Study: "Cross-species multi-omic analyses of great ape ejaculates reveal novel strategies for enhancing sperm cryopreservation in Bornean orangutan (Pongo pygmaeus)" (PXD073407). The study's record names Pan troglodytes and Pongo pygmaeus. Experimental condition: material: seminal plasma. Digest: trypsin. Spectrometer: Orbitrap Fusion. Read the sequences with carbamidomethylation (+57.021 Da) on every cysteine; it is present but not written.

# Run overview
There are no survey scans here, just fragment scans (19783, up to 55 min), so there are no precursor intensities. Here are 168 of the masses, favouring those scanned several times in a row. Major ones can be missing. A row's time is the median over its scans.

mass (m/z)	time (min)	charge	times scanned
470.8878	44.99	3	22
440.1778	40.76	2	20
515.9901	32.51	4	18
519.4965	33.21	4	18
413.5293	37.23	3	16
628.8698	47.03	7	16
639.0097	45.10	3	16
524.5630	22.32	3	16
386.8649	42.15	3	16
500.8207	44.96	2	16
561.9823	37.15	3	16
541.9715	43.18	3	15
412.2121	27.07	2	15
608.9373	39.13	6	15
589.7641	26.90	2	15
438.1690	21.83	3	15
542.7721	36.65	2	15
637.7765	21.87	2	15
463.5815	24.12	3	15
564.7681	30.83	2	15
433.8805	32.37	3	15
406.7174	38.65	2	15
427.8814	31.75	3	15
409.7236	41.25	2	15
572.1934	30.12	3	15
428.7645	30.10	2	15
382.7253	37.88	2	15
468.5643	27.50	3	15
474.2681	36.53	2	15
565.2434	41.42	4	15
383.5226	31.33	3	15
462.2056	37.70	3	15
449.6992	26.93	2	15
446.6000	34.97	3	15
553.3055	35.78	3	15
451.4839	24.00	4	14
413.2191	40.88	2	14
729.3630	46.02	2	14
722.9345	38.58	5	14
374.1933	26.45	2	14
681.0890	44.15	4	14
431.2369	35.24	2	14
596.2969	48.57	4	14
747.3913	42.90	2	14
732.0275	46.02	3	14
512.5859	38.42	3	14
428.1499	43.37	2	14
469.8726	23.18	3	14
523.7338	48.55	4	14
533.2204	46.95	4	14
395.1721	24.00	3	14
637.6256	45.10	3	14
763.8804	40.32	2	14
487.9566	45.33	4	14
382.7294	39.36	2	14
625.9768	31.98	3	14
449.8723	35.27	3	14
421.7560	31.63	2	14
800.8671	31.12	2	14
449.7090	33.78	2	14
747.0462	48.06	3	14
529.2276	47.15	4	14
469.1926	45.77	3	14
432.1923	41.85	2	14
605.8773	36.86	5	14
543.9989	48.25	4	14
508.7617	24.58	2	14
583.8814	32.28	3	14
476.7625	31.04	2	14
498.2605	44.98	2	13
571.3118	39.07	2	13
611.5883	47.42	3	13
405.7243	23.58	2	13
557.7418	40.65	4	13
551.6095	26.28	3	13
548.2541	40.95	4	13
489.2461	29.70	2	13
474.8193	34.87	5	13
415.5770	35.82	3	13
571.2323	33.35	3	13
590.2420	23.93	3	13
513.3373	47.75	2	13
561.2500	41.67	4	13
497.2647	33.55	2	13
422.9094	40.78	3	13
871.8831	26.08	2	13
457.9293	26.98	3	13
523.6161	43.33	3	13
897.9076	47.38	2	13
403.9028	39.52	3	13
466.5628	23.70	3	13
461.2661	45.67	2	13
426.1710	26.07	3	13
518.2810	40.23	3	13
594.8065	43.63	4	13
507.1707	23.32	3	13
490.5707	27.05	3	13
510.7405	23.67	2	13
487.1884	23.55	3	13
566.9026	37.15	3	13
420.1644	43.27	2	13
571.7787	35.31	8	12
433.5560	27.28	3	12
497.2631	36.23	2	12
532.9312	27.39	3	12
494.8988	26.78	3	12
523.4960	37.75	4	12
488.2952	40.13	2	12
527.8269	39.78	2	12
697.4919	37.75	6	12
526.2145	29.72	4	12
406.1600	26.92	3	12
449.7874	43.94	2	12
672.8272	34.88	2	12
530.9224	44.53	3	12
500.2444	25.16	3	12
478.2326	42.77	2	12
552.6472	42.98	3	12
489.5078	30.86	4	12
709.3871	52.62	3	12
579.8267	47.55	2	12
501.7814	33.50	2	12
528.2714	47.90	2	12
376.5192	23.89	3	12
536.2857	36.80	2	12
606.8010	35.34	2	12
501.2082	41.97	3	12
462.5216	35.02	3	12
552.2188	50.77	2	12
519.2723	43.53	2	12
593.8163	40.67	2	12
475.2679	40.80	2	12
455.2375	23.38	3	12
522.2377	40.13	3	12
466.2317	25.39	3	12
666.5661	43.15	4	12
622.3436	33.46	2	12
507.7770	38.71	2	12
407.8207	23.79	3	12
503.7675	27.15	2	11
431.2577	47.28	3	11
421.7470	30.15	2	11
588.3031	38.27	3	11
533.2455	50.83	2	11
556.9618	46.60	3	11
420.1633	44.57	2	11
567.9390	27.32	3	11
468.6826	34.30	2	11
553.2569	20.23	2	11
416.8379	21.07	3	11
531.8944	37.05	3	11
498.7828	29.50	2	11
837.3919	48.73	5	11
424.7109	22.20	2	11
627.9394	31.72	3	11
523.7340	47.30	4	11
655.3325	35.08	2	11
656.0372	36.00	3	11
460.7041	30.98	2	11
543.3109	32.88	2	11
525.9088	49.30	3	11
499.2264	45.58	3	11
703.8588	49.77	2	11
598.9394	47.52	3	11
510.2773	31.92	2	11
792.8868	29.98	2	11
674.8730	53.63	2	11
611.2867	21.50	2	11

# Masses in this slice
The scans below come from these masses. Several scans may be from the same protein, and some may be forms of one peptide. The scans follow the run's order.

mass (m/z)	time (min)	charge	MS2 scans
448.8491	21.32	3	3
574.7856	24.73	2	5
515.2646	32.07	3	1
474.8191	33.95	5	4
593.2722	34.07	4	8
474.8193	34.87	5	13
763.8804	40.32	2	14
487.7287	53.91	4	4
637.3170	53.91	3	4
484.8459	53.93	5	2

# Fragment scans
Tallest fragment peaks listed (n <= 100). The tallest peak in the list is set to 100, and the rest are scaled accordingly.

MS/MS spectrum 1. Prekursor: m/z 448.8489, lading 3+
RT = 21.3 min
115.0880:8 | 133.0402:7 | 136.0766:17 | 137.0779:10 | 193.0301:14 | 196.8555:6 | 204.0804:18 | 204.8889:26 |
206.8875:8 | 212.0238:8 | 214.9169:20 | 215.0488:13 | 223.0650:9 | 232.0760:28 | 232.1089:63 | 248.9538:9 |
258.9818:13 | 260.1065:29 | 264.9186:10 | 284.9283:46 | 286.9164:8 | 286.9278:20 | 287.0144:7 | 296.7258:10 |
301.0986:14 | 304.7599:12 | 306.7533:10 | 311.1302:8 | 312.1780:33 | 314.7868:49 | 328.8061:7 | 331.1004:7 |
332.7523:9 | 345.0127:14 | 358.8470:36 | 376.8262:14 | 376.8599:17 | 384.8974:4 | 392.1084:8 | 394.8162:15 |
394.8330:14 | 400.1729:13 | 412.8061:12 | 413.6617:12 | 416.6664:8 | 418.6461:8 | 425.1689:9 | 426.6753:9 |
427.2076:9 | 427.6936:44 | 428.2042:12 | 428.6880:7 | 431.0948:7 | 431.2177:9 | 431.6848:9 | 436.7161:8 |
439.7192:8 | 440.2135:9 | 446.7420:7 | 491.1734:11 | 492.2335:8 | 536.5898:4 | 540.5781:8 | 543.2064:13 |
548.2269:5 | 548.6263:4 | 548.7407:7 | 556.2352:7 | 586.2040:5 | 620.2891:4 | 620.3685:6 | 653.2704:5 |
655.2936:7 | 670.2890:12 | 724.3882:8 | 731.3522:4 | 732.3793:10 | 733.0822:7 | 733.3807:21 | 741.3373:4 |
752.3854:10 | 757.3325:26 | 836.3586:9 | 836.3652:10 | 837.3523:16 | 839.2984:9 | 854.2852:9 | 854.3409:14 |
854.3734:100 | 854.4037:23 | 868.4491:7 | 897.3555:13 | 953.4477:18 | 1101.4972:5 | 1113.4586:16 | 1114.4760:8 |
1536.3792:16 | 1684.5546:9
Best match: ACCVPSNEDHR
Assignment confidence: 0.99
From: Defensin beta 118 (DEFB118, Q30KK9)
Peak annotations:
204.0804,a2
232.0760,b2
312.1780,y2
392.1084,b3
427.2076,y3
427.6936,y7²⁺
491.1734,b4
543.2064,PSNED internal
548.2269,y9-H2O²⁺
653.2704,y5-NH3
670.2890,y5
757.3325,y6
836.3652,y7-H2O
837.3523,y7-NH3
854.3734,y7
953.4477,y8
1113.4586,y9

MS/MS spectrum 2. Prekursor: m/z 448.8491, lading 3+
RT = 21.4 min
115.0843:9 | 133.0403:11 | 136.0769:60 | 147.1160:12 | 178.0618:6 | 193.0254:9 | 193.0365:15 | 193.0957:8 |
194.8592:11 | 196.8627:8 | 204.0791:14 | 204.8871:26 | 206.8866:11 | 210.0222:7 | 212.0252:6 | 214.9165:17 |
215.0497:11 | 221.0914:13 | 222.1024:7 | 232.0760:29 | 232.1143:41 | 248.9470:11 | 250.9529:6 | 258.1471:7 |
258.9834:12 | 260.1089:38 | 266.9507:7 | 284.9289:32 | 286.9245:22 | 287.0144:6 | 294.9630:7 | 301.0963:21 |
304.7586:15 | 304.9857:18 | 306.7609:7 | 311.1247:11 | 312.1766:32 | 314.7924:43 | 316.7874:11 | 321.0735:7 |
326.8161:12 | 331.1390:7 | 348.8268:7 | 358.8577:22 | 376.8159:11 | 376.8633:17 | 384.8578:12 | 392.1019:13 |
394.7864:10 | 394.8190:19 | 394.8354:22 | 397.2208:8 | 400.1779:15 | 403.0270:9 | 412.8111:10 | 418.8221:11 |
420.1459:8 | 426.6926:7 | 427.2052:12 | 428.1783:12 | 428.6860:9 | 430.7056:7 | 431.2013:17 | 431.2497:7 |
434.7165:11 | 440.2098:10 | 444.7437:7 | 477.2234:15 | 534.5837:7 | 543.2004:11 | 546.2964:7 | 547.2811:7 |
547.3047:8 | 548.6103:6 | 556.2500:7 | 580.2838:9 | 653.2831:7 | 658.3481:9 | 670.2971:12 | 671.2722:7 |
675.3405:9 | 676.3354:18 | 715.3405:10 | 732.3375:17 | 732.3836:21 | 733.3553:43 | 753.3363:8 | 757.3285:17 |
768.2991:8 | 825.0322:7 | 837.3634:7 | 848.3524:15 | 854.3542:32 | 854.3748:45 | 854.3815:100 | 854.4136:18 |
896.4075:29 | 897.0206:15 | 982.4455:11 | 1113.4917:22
Same precursor as scan 1 and at about the same time. Recurring here: scan 1's b2, b3, y2, y3, y5, y6 and y7.
Best match: ACCVPSNEDHR
Assignment confidence: 0.90
From: Defensin beta 118 (DEFB118, Q30KK9)
Peak annotations:
204.0791,a2
232.0760,b2
312.1766,y2
392.1019,b3
427.2052,y3
477.2234,y8²⁺
556.2500,y4
670.2971,y5
757.3285,y6
837.3634,y7-NH3
854.3748,y7
1113.4917,y9

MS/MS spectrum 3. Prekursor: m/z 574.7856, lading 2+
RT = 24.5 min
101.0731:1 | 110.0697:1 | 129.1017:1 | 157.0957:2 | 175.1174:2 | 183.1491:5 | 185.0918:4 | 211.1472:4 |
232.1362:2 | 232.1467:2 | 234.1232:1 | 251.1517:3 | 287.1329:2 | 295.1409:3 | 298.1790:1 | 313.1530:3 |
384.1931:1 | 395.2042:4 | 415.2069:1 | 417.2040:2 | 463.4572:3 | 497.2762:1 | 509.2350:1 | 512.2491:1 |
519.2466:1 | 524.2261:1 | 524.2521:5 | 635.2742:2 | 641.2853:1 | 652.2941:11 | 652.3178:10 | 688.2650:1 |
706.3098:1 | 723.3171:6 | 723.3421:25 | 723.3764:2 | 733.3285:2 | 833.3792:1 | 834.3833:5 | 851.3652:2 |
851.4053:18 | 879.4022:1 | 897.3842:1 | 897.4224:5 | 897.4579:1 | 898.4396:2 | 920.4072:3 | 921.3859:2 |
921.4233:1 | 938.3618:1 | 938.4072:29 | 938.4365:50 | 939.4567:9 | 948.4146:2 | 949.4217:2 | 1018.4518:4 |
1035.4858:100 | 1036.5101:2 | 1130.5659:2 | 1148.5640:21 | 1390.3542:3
Best match: IPSQAQEYGR
Assignment confidence: 0.99
From: Semenogelin-2 (SEMG2, Q5U7N4)
Peak annotations:
157.0957,PS-CO internal
175.1174,y1
183.1491,a2
185.0918,PS internal
211.1472,b2
232.1362,y2
295.1409,PSQ-H2O internal
298.1790,b3
313.1530,PSQ internal
395.2042,y3
417.2040,y7-H2O²⁺
497.2762,b5
509.2350,y9-H2O²⁺
512.2491,PSQAQ internal
524.2521,y4
635.2742,y5-NH3
652.2941,y5
706.3098,y6-NH3
723.3421,y6
833.3792,y7-H2O
834.3833,y7-NH3
851.4053,y7
920.4072,y8-H2O
921.4233,y8-NH3
938.4365,y8
1018.4518,y9-NH3
1035.4858,y9

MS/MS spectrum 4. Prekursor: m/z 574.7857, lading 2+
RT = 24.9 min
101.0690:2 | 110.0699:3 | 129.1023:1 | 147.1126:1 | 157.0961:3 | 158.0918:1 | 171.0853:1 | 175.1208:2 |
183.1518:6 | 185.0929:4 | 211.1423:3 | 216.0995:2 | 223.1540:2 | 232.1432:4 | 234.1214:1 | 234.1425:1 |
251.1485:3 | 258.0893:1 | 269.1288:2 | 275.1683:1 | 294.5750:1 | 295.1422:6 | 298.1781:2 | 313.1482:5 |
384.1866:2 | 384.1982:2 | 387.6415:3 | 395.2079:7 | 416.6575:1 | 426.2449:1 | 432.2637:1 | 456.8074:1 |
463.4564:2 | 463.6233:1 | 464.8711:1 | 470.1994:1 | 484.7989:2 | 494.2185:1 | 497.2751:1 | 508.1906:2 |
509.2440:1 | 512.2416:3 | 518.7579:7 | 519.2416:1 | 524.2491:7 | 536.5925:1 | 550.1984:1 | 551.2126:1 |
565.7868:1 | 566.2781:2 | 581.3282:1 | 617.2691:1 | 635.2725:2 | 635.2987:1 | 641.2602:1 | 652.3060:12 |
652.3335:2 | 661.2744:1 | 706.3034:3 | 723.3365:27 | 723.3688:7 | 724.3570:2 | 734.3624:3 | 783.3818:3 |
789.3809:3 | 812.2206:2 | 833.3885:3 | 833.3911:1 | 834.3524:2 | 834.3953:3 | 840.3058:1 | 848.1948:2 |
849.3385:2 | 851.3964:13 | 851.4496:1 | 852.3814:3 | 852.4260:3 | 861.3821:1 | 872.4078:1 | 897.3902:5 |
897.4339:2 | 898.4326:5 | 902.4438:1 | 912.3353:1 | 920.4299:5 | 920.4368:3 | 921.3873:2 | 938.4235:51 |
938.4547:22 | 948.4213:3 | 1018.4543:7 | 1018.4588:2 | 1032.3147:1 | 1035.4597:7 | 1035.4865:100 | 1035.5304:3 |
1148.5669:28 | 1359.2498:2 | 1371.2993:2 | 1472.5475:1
The same precursor as scan 3 and at about the same time. Shared peaks include scan 3's y2, y3, y4, y5, y6, y7, y8 and y9.
Best match: IPSQAQEYGR
Assignment confidence: 0.99
From: Semenogelin-2 (SEMG2, Q5U7N4)
Peak annotations:
157.0961,PS-CO internal
158.0918,y1-NH3
175.1208,y1
183.1518,a2
185.0929,PS internal
211.1423,b2
216.0995,SQ internal
232.1432,y2
298.1781,b3
384.1866,PSQA internal
395.2079,y3
497.2751,b5
509.2440,y9-H2O²⁺
524.2491,y4
565.7868,p-H2O²⁺
566.2781,p-NH3²⁺
635.2725,y5-NH3
652.3060,y5
706.3034,y6-NH3
723.3365,y6
833.3911,y7-H2O
851.3964,y7
920.4299,y8-H2O
938.4235,y8
1018.4588,y9-NH3
1035.4865,y9
1148.5669,p

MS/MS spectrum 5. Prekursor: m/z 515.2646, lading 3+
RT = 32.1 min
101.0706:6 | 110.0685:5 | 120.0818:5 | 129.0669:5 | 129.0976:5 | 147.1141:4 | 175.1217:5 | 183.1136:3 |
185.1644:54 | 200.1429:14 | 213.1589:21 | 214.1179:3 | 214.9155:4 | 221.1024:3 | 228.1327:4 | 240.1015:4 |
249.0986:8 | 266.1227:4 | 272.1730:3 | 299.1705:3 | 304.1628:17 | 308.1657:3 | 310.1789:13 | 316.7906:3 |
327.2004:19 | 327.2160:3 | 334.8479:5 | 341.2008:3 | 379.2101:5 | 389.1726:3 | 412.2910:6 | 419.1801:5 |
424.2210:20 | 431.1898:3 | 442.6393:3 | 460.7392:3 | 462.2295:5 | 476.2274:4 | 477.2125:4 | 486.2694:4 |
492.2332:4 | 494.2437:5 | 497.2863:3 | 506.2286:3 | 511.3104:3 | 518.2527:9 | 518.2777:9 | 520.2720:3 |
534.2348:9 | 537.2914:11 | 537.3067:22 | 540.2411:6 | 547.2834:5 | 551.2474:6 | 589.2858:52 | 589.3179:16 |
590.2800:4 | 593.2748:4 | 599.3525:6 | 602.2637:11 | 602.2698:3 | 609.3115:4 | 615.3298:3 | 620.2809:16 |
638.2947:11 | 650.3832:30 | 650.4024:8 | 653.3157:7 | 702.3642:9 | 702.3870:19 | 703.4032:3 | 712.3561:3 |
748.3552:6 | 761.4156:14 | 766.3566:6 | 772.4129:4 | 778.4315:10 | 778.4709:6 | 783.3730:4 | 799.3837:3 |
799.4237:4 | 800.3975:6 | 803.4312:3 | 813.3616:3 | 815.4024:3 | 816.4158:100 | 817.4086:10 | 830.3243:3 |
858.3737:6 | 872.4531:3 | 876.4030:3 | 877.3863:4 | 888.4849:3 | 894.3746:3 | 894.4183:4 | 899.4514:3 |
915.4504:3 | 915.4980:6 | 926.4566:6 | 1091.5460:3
Best match: QHLDGSQQLLNYK
Assignment confidence: 0.99
From: Semenogelin-2 (SEMG2, Q5U7N4)
Peak annotations:
101.0706,a1
110.0685,immonium H
147.1141,y1
249.0986,b2-NH3
266.1227,b2
310.1789,y2
379.2101,b3
424.2210,y3
476.2274,b4-H2O
477.2125,b4-NH3
494.2437,b4
520.2720,y4-NH3
534.2348,b5-NH3
537.3067,y4
551.2474,b5
609.3115,b11-NH3²⁺
620.2809,b6-H2O
638.2947,b6
650.3832,y5
748.3552,b7-H2O
761.4156,y6-NH3
766.3566,b7
778.4315,y6
876.4030,b8-H2O
877.3863,b8-NH3
894.4183,b8

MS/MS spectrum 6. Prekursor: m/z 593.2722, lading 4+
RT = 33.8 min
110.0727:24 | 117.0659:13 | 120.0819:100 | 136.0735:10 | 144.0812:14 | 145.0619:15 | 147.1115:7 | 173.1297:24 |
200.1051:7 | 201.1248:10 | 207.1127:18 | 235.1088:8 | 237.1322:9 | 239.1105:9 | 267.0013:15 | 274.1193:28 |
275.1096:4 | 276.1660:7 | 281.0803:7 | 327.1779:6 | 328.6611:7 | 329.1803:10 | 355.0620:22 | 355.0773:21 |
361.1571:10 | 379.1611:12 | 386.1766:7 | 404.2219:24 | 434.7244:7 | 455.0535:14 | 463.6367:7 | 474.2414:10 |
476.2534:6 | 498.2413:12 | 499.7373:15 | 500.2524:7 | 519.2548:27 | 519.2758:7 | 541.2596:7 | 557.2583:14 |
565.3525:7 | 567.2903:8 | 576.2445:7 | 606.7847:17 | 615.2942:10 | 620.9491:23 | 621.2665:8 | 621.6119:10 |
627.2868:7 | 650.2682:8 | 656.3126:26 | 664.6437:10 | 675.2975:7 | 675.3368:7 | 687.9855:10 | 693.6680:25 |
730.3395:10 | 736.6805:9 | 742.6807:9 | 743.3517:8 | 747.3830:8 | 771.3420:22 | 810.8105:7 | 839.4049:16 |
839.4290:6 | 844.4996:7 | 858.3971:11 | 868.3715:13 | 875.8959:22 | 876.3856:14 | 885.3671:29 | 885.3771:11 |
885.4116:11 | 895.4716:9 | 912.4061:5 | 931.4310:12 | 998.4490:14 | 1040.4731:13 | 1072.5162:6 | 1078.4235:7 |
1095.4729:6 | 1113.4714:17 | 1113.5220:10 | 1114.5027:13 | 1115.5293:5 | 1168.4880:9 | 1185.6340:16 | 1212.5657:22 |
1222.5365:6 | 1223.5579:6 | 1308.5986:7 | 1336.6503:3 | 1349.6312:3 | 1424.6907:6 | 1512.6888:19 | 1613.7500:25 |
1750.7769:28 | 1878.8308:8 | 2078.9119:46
Best match: GSFSIQHTYHVDINDHDQTR
Assignment confidence: 0.99
From: Semenogelin-2 (SEMG2, Q5U7N4)
Peak annotations:
110.0727,immonium H
117.0659,a2
120.0819,immonium F
136.0735,immonium Y
145.0619,b2
173.1297,SI-CO internal
201.1248,SI internal
207.1127,SF-CO internal
235.1088,SF internal
274.1193,b3-H2O
276.1660,y2
328.6611,y5²⁺
329.1803,SIQ internal
361.1571,b4-H2O
379.1611,b4
386.1766,y6²⁺
404.2219,y3
474.2414,b5-H2O
476.2534,FSIQ internal
499.7373,y8²⁺
519.2548,y4
557.2583,y9²⁺
606.7847,y10²⁺
656.3126,y5
664.6437,y16³⁺
693.6680,y17³⁺
742.6807,y18³⁺
743.3517,b13²⁺
771.3420,y6
858.3971,b8
868.3715,y7-NH3
875.8959,y14²⁺
885.3771,y7
931.4310,y15-NH3²⁺
998.4490,y8
1095.4729,y9-H2O
1113.4714,y9
1113.5220,y18²⁺
1212.5657,y10
1349.6312,y11
1512.6888,y12
1613.7500,y13
1750.7769,y14
1878.8308,y15

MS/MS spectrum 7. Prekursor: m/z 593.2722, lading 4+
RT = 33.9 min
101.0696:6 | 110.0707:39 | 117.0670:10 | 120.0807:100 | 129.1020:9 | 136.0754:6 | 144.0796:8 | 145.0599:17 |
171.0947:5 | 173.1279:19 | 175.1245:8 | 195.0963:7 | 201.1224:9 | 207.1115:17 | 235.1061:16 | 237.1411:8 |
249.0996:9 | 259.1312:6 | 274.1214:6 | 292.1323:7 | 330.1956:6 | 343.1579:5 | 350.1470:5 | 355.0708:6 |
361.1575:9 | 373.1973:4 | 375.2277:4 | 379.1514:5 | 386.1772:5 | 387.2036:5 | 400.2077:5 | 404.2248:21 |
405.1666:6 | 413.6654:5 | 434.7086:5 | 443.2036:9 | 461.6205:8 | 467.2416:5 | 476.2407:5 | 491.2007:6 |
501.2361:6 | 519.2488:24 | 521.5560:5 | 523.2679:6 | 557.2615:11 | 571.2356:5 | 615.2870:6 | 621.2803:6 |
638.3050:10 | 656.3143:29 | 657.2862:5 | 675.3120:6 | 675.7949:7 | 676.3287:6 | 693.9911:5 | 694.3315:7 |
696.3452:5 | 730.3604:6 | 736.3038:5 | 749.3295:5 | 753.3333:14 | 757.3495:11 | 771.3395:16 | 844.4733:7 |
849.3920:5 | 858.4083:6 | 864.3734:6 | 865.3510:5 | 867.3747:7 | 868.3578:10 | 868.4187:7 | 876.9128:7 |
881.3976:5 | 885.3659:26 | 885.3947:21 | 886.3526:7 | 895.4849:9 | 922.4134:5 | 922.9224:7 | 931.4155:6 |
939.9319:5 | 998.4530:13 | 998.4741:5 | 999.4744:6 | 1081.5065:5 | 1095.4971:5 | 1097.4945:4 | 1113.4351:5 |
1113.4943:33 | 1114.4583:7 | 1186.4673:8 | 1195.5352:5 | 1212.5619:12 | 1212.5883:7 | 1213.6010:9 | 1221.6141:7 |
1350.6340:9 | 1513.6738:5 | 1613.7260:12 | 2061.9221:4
The same precursor as scan 6 and at about the same time. The peaks in common include that scan's y4, y5, y6, y6²⁺, y7, y9, y10 and y13.
Best match: GSFSIQHTYHVDINDHDQTR
Assignment confidence: 0.99
From: Semenogelin-2 (SEMG2, Q5U7N4)
Peak annotations:
101.0696,immonium Q
110.0707,immonium H
117.0670,a2
120.0807,immonium F
136.0754,immonium Y
145.0599,b2
173.1279,SI-CO internal
201.1224,SI internal
207.1115,SF-CO internal
235.1061,SF internal
274.1214,b3-H2O
292.1323,b3
361.1575,b4-H2O
386.1772,y6²⁺
387.2036,y3-NH3
404.2248,y3
501.2361,y4-H2O
519.2488,y4
557.2615,y18⁴⁺
638.3050,y5-H2O
656.3143,y5
675.3120,y11²⁺
753.3333,y6-H2O
757.3495,b7
771.3395,y6
849.3920,b15-NH3²⁺
858.4083,b8
867.3747,y7-H2O
868.3578,y7-NH3
885.3947,y7
931.4155,y15-NH3²⁺
939.9319,y15²⁺
998.4741,y8
1095.4971,y9-H2O
1113.4943,y9
1195.5352,y10-NH3
1212.5619,y10
1613.7260,y13
2061.9221,y17-NH3

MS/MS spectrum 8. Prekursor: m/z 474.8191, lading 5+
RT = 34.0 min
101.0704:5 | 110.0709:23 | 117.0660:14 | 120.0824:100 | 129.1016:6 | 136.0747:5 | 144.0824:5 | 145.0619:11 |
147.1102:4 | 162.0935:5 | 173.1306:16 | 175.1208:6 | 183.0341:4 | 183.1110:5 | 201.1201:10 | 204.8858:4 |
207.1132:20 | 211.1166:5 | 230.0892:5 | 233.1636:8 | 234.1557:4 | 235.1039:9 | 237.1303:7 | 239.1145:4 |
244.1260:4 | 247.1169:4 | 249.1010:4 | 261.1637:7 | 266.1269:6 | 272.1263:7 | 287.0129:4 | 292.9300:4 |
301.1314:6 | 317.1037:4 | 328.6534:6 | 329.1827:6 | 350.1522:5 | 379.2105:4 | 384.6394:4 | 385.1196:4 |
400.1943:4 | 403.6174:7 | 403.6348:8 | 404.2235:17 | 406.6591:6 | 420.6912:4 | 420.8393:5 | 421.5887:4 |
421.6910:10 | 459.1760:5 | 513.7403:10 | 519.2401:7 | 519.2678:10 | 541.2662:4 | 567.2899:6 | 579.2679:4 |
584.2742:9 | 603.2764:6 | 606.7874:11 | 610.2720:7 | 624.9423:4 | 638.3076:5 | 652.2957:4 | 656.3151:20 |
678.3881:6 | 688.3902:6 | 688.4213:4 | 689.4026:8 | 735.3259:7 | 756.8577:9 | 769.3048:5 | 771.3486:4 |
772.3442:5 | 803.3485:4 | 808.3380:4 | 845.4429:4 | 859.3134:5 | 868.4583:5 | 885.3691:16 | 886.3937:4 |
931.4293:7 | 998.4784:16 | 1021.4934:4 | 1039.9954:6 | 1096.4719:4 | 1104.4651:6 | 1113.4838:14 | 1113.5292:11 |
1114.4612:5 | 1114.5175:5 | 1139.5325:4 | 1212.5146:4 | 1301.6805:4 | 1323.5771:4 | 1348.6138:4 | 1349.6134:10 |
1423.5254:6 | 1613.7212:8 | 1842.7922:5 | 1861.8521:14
The same neutral mass as scan 6, in a different charge state and at about the same time. The peaks in common include scan 6's y5²⁺, y6, y7, y9, y10²⁺, y11, y13 and y18²⁺.
Best match: GSFSIQHTYHVDINDHDQTR
Assignment confidence: 0.99
From: Semenogelin-2 (SEMG2, Q5U7N4)
Peak annotations:
101.0704,immonium Q
110.0709,immonium H
117.0660,a2
120.0824,immonium F
136.0747,immonium Y
145.0619,b2
175.1208,y1
239.1145,HT internal
266.1269,QH internal
301.1314,YH internal
328.6534,y5²⁺
329.1827,SIQ internal
379.2105,IQH internal
404.2235,y3
584.2742,y14³⁺
603.2764,b6-NH3
606.7874,y10²⁺
638.3076,y5-H2O
656.3151,y5
756.8577,y12²⁺
771.3486,y6
885.3691,y7
931.4293,y15-NH3²⁺
998.4784,y8
1021.4934,b9
1039.9954,y17²⁺
1096.4719,y9-NH3
1113.4838,y9
1113.5292,y18²⁺
1349.6134,y11
1613.7212,y13
1861.8521,y15-NH3

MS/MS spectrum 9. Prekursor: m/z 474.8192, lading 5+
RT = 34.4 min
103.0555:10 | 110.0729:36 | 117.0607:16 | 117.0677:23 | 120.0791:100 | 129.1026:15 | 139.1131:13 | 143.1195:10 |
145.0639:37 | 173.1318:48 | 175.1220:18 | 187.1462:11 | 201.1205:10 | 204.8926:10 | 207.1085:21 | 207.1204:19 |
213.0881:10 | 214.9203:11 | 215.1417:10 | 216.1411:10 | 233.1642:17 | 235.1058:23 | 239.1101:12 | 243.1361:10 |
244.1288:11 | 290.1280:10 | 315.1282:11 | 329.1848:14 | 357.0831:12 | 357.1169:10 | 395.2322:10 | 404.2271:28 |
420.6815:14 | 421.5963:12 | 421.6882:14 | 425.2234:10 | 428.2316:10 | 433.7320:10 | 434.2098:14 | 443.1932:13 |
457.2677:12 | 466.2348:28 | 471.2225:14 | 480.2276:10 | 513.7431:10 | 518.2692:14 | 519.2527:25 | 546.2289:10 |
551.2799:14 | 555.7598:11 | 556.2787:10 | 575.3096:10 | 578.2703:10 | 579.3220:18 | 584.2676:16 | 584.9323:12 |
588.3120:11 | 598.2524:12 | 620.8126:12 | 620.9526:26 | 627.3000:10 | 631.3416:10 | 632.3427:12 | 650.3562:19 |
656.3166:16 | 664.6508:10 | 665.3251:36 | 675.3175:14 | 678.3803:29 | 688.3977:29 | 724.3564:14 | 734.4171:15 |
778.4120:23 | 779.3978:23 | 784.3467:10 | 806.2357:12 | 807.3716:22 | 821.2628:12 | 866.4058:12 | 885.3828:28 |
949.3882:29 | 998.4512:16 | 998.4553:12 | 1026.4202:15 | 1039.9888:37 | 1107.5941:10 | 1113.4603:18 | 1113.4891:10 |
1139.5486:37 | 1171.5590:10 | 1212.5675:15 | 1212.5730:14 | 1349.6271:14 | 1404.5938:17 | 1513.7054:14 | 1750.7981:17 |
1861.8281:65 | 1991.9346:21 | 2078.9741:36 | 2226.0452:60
Same neutral mass as scan 6, at another charge. Recurring here: scan 6's y5, y7, y8, y9, y10, y11, y14 and y16³⁺.
Best match: GSFSIQHTYHVDINDHDQTR
Assignment confidence: 0.99
From: Semenogelin-2 (SEMG2, Q5U7N4)
Peak annotations:
110.0729,immonium H
117.0677,a2
120.0791,immonium F
175.1220,y1
329.1848,SIQ internal
404.2271,y3
443.1932,y7²⁺
471.2225,p-H2O⁵⁺
519.2527,y4
584.2676,y14³⁺
656.3166,y5
664.6508,y16³⁺
675.3175,y11²⁺
807.3716,y13²⁺
885.3828,y7
998.4553,y8
1039.9888,y17²⁺
1113.4891,y9
1212.5675,y10
1349.6271,y11
1750.7981,y14
1861.8281,y15-NH3
1991.9346,y16
2078.9741,y17
2226.0452,y18

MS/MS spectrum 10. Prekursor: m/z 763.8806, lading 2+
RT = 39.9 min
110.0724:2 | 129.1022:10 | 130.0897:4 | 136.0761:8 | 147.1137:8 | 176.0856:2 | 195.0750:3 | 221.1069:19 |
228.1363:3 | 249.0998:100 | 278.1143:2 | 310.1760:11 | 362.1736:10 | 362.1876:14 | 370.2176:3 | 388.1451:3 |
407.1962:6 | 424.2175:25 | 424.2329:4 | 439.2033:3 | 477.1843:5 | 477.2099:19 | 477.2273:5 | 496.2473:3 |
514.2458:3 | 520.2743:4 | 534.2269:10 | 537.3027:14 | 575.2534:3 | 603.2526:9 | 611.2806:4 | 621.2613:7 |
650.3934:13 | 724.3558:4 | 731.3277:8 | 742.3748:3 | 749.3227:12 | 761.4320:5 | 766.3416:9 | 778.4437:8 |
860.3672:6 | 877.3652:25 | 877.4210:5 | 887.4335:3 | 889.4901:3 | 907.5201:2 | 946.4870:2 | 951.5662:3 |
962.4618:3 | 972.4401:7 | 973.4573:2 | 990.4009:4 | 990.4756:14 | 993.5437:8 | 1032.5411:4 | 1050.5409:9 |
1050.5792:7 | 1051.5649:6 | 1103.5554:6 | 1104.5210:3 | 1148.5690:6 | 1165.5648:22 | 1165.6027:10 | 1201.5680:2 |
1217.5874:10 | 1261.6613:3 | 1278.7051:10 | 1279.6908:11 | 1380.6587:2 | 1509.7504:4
Against scan 5, the neutral mass is about 17.03 Da lighter. Shared peaks include that scan's y1, y2, y3, y4, y5 and y6. Shifted by that mass: scan 5's b2 to 249.0998, b3 to 362.1876, b4 to 477.2099, b5 to 534.2269, b6 to 621.2613.
Best match: (pyro)-QHLDGSQQLLNYK
Assignment confidence: 0.99
From: Semenogelin-2 (SEMG2, Q5U7N4)
Peak annotations:
110.0724,immonium H
129.1022,y1-H2O
136.0761,immonium Y
147.1137,y1
221.1069,a2
228.1363,LN internal
249.0998,b2
278.1143,NY internal
310.1760,y2
362.1876,b3
388.1451,DGSQ internal
407.1962,y3-NH3
424.2175,y3
477.2099,b4
520.2743,y4-NH3
534.2269,b5
537.3027,y4
603.2526,b6-H2O
621.2613,b6
650.3934,y5
749.3227,b7
761.4320,y6-NH3
778.4437,y6
860.3672,b8-NH3
877.3652,b8
889.4901,y7-NH3
972.4401,b9-H2O
990.4756,b9
993.5437,y8
1032.5411,y9-H2O
1050.5409,y9
1103.5554,b10
1148.5690,y10-NH3
1165.6027,y10
1217.5874,b11
1261.6613,y11-NH3
1380.6587,b12

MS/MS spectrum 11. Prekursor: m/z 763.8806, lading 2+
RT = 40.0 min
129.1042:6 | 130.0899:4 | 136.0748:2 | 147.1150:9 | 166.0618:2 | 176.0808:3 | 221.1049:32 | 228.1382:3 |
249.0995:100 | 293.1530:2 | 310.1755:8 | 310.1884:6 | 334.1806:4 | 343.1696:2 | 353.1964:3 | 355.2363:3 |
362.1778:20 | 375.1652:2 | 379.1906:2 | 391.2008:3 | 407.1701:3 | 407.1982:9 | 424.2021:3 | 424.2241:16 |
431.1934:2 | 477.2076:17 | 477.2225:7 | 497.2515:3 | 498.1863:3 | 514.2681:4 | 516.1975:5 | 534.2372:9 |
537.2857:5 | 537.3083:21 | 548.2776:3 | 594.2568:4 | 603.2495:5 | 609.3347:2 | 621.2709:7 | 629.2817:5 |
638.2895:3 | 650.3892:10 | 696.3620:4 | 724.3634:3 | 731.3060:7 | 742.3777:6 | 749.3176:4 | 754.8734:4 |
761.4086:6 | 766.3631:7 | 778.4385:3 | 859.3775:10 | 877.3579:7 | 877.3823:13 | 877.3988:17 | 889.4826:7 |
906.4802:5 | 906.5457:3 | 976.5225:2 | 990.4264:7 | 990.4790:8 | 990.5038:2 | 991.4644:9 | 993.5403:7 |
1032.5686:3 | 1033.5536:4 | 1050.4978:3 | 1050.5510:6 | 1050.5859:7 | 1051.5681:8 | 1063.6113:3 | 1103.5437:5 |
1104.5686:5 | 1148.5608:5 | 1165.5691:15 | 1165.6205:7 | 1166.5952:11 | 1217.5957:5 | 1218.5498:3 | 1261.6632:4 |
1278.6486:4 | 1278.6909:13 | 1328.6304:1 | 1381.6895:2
The same precursor as scan 10 and at about the same time. Recurring here: that scan's y1, y2, y3, y4, y5, y6, y8 and y9.
Best match: (pyro)-QHLDGSQQLLNYK
Assignment confidence: 0.99
From: Semenogelin-2 (SEMG2, Q5U7N4)
Peak annotations:
129.1042,y1-H2O
136.0748,immonium Y
147.1150,y1
221.1049,a2
249.0995,b2
293.1530,y2-NH3
310.1755,y2
355.2363,QLL internal
362.1778,b3
375.1652,b7²⁺
391.2008,LNY internal
407.1982,y3-NH3
424.2241,y3
477.2076,b4
534.2372,b5
537.3083,y4
603.2495,b6-H2O
621.2709,b6
650.3892,y5
731.3060,b7-H2O
749.3176,b7
754.8734,p-H2O²⁺
761.4086,y6-NH3
778.4385,y6
859.3775,b8-H2O
877.3823,b8
889.4826,y7-NH3
976.5225,y8-NH3
990.4790,b9
993.5403,y8
1050.5510,y9
1103.5437,b10
1148.5608,y10-NH3
1165.5691,y10
1217.5957,b11
1261.6632,y11-NH3
1278.6486,y11

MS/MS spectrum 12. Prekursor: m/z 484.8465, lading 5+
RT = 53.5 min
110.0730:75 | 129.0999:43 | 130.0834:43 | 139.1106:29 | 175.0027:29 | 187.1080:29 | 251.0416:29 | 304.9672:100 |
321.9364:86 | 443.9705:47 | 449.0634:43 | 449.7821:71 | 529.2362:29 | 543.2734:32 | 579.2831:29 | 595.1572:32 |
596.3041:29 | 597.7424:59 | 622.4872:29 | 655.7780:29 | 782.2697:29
Best match: not identified

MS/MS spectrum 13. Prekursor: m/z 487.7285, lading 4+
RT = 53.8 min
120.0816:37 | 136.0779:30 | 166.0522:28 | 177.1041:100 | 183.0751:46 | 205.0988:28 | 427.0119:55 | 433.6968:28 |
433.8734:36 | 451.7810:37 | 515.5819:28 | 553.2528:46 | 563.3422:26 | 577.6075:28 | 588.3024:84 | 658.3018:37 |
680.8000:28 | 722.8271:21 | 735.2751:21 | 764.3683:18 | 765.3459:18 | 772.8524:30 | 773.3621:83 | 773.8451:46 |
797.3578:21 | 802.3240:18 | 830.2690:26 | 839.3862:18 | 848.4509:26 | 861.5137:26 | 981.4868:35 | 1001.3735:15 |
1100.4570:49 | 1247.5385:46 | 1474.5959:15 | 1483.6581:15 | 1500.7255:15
Best match: no confident match

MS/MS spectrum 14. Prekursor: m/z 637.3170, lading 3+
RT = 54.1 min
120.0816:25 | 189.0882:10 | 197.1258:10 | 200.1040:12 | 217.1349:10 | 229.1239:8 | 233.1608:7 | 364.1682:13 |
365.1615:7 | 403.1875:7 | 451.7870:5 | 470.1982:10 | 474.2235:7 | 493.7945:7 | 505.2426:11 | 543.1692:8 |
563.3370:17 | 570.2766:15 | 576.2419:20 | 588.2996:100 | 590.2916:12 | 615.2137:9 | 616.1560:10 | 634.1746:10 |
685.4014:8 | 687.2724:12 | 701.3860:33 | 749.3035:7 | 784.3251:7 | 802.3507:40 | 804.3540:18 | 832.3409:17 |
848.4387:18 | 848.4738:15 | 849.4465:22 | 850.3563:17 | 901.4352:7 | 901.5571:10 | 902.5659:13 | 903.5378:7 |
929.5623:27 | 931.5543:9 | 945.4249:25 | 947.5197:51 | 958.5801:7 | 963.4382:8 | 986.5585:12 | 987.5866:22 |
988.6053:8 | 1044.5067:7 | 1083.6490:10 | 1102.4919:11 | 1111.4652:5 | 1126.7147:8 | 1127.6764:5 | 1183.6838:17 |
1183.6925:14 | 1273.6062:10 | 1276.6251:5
Best match: AQGFTEDTIVFLPQTDK
Assignment confidence: 0.99
From: Prostaglandin-H2 D-isomerase (PTGDS, Q8WNM0, Pongo pygmaeus)
Peak annotations:
120.0816,immonium F
200.1040,b2
474.2235,y4-NH3
505.2426,b5
588.2996,y5
701.3860,y6
749.3035,b7
832.3409,b8-H2O
848.4387,y7
850.3563,b8
945.4249,b9-H2O
947.5197,y8
963.4382,b9
1044.5067,b10-H2O

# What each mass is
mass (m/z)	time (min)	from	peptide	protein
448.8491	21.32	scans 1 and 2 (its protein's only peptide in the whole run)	ACCVPSNEDHR	DEFB118 (rests on one peptide)
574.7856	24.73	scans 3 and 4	IPSQAQEYGR	SEMG2
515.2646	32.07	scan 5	QHLDGSQQLLNYK	SEMG2
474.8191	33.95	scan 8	GSFSIQHTYHVDINDHDQTR	SEMG2
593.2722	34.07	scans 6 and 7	GSFSIQHTYHVDINDHDQTR	SEMG2
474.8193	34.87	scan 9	GSFSIQHTYHVDINDHDQTR	SEMG2
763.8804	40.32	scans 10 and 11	(pyro)-QHLDGSQQLLNYK	SEMG2
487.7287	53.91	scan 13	no label	-
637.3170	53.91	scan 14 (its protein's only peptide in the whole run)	AQGFTEDTIVFLPQTDK	PTGDS (rests on one peptide)
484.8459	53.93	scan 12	no label	-

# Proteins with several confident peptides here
- Scans 3, 4, 5, 6, 7, 8, 9, 10 and 11: 3 peptides of Semenogelin-2 (SEMG2, Q5U7N4). These scans cover residues 61-80, 98-110 and 392-401 of its 407 residues.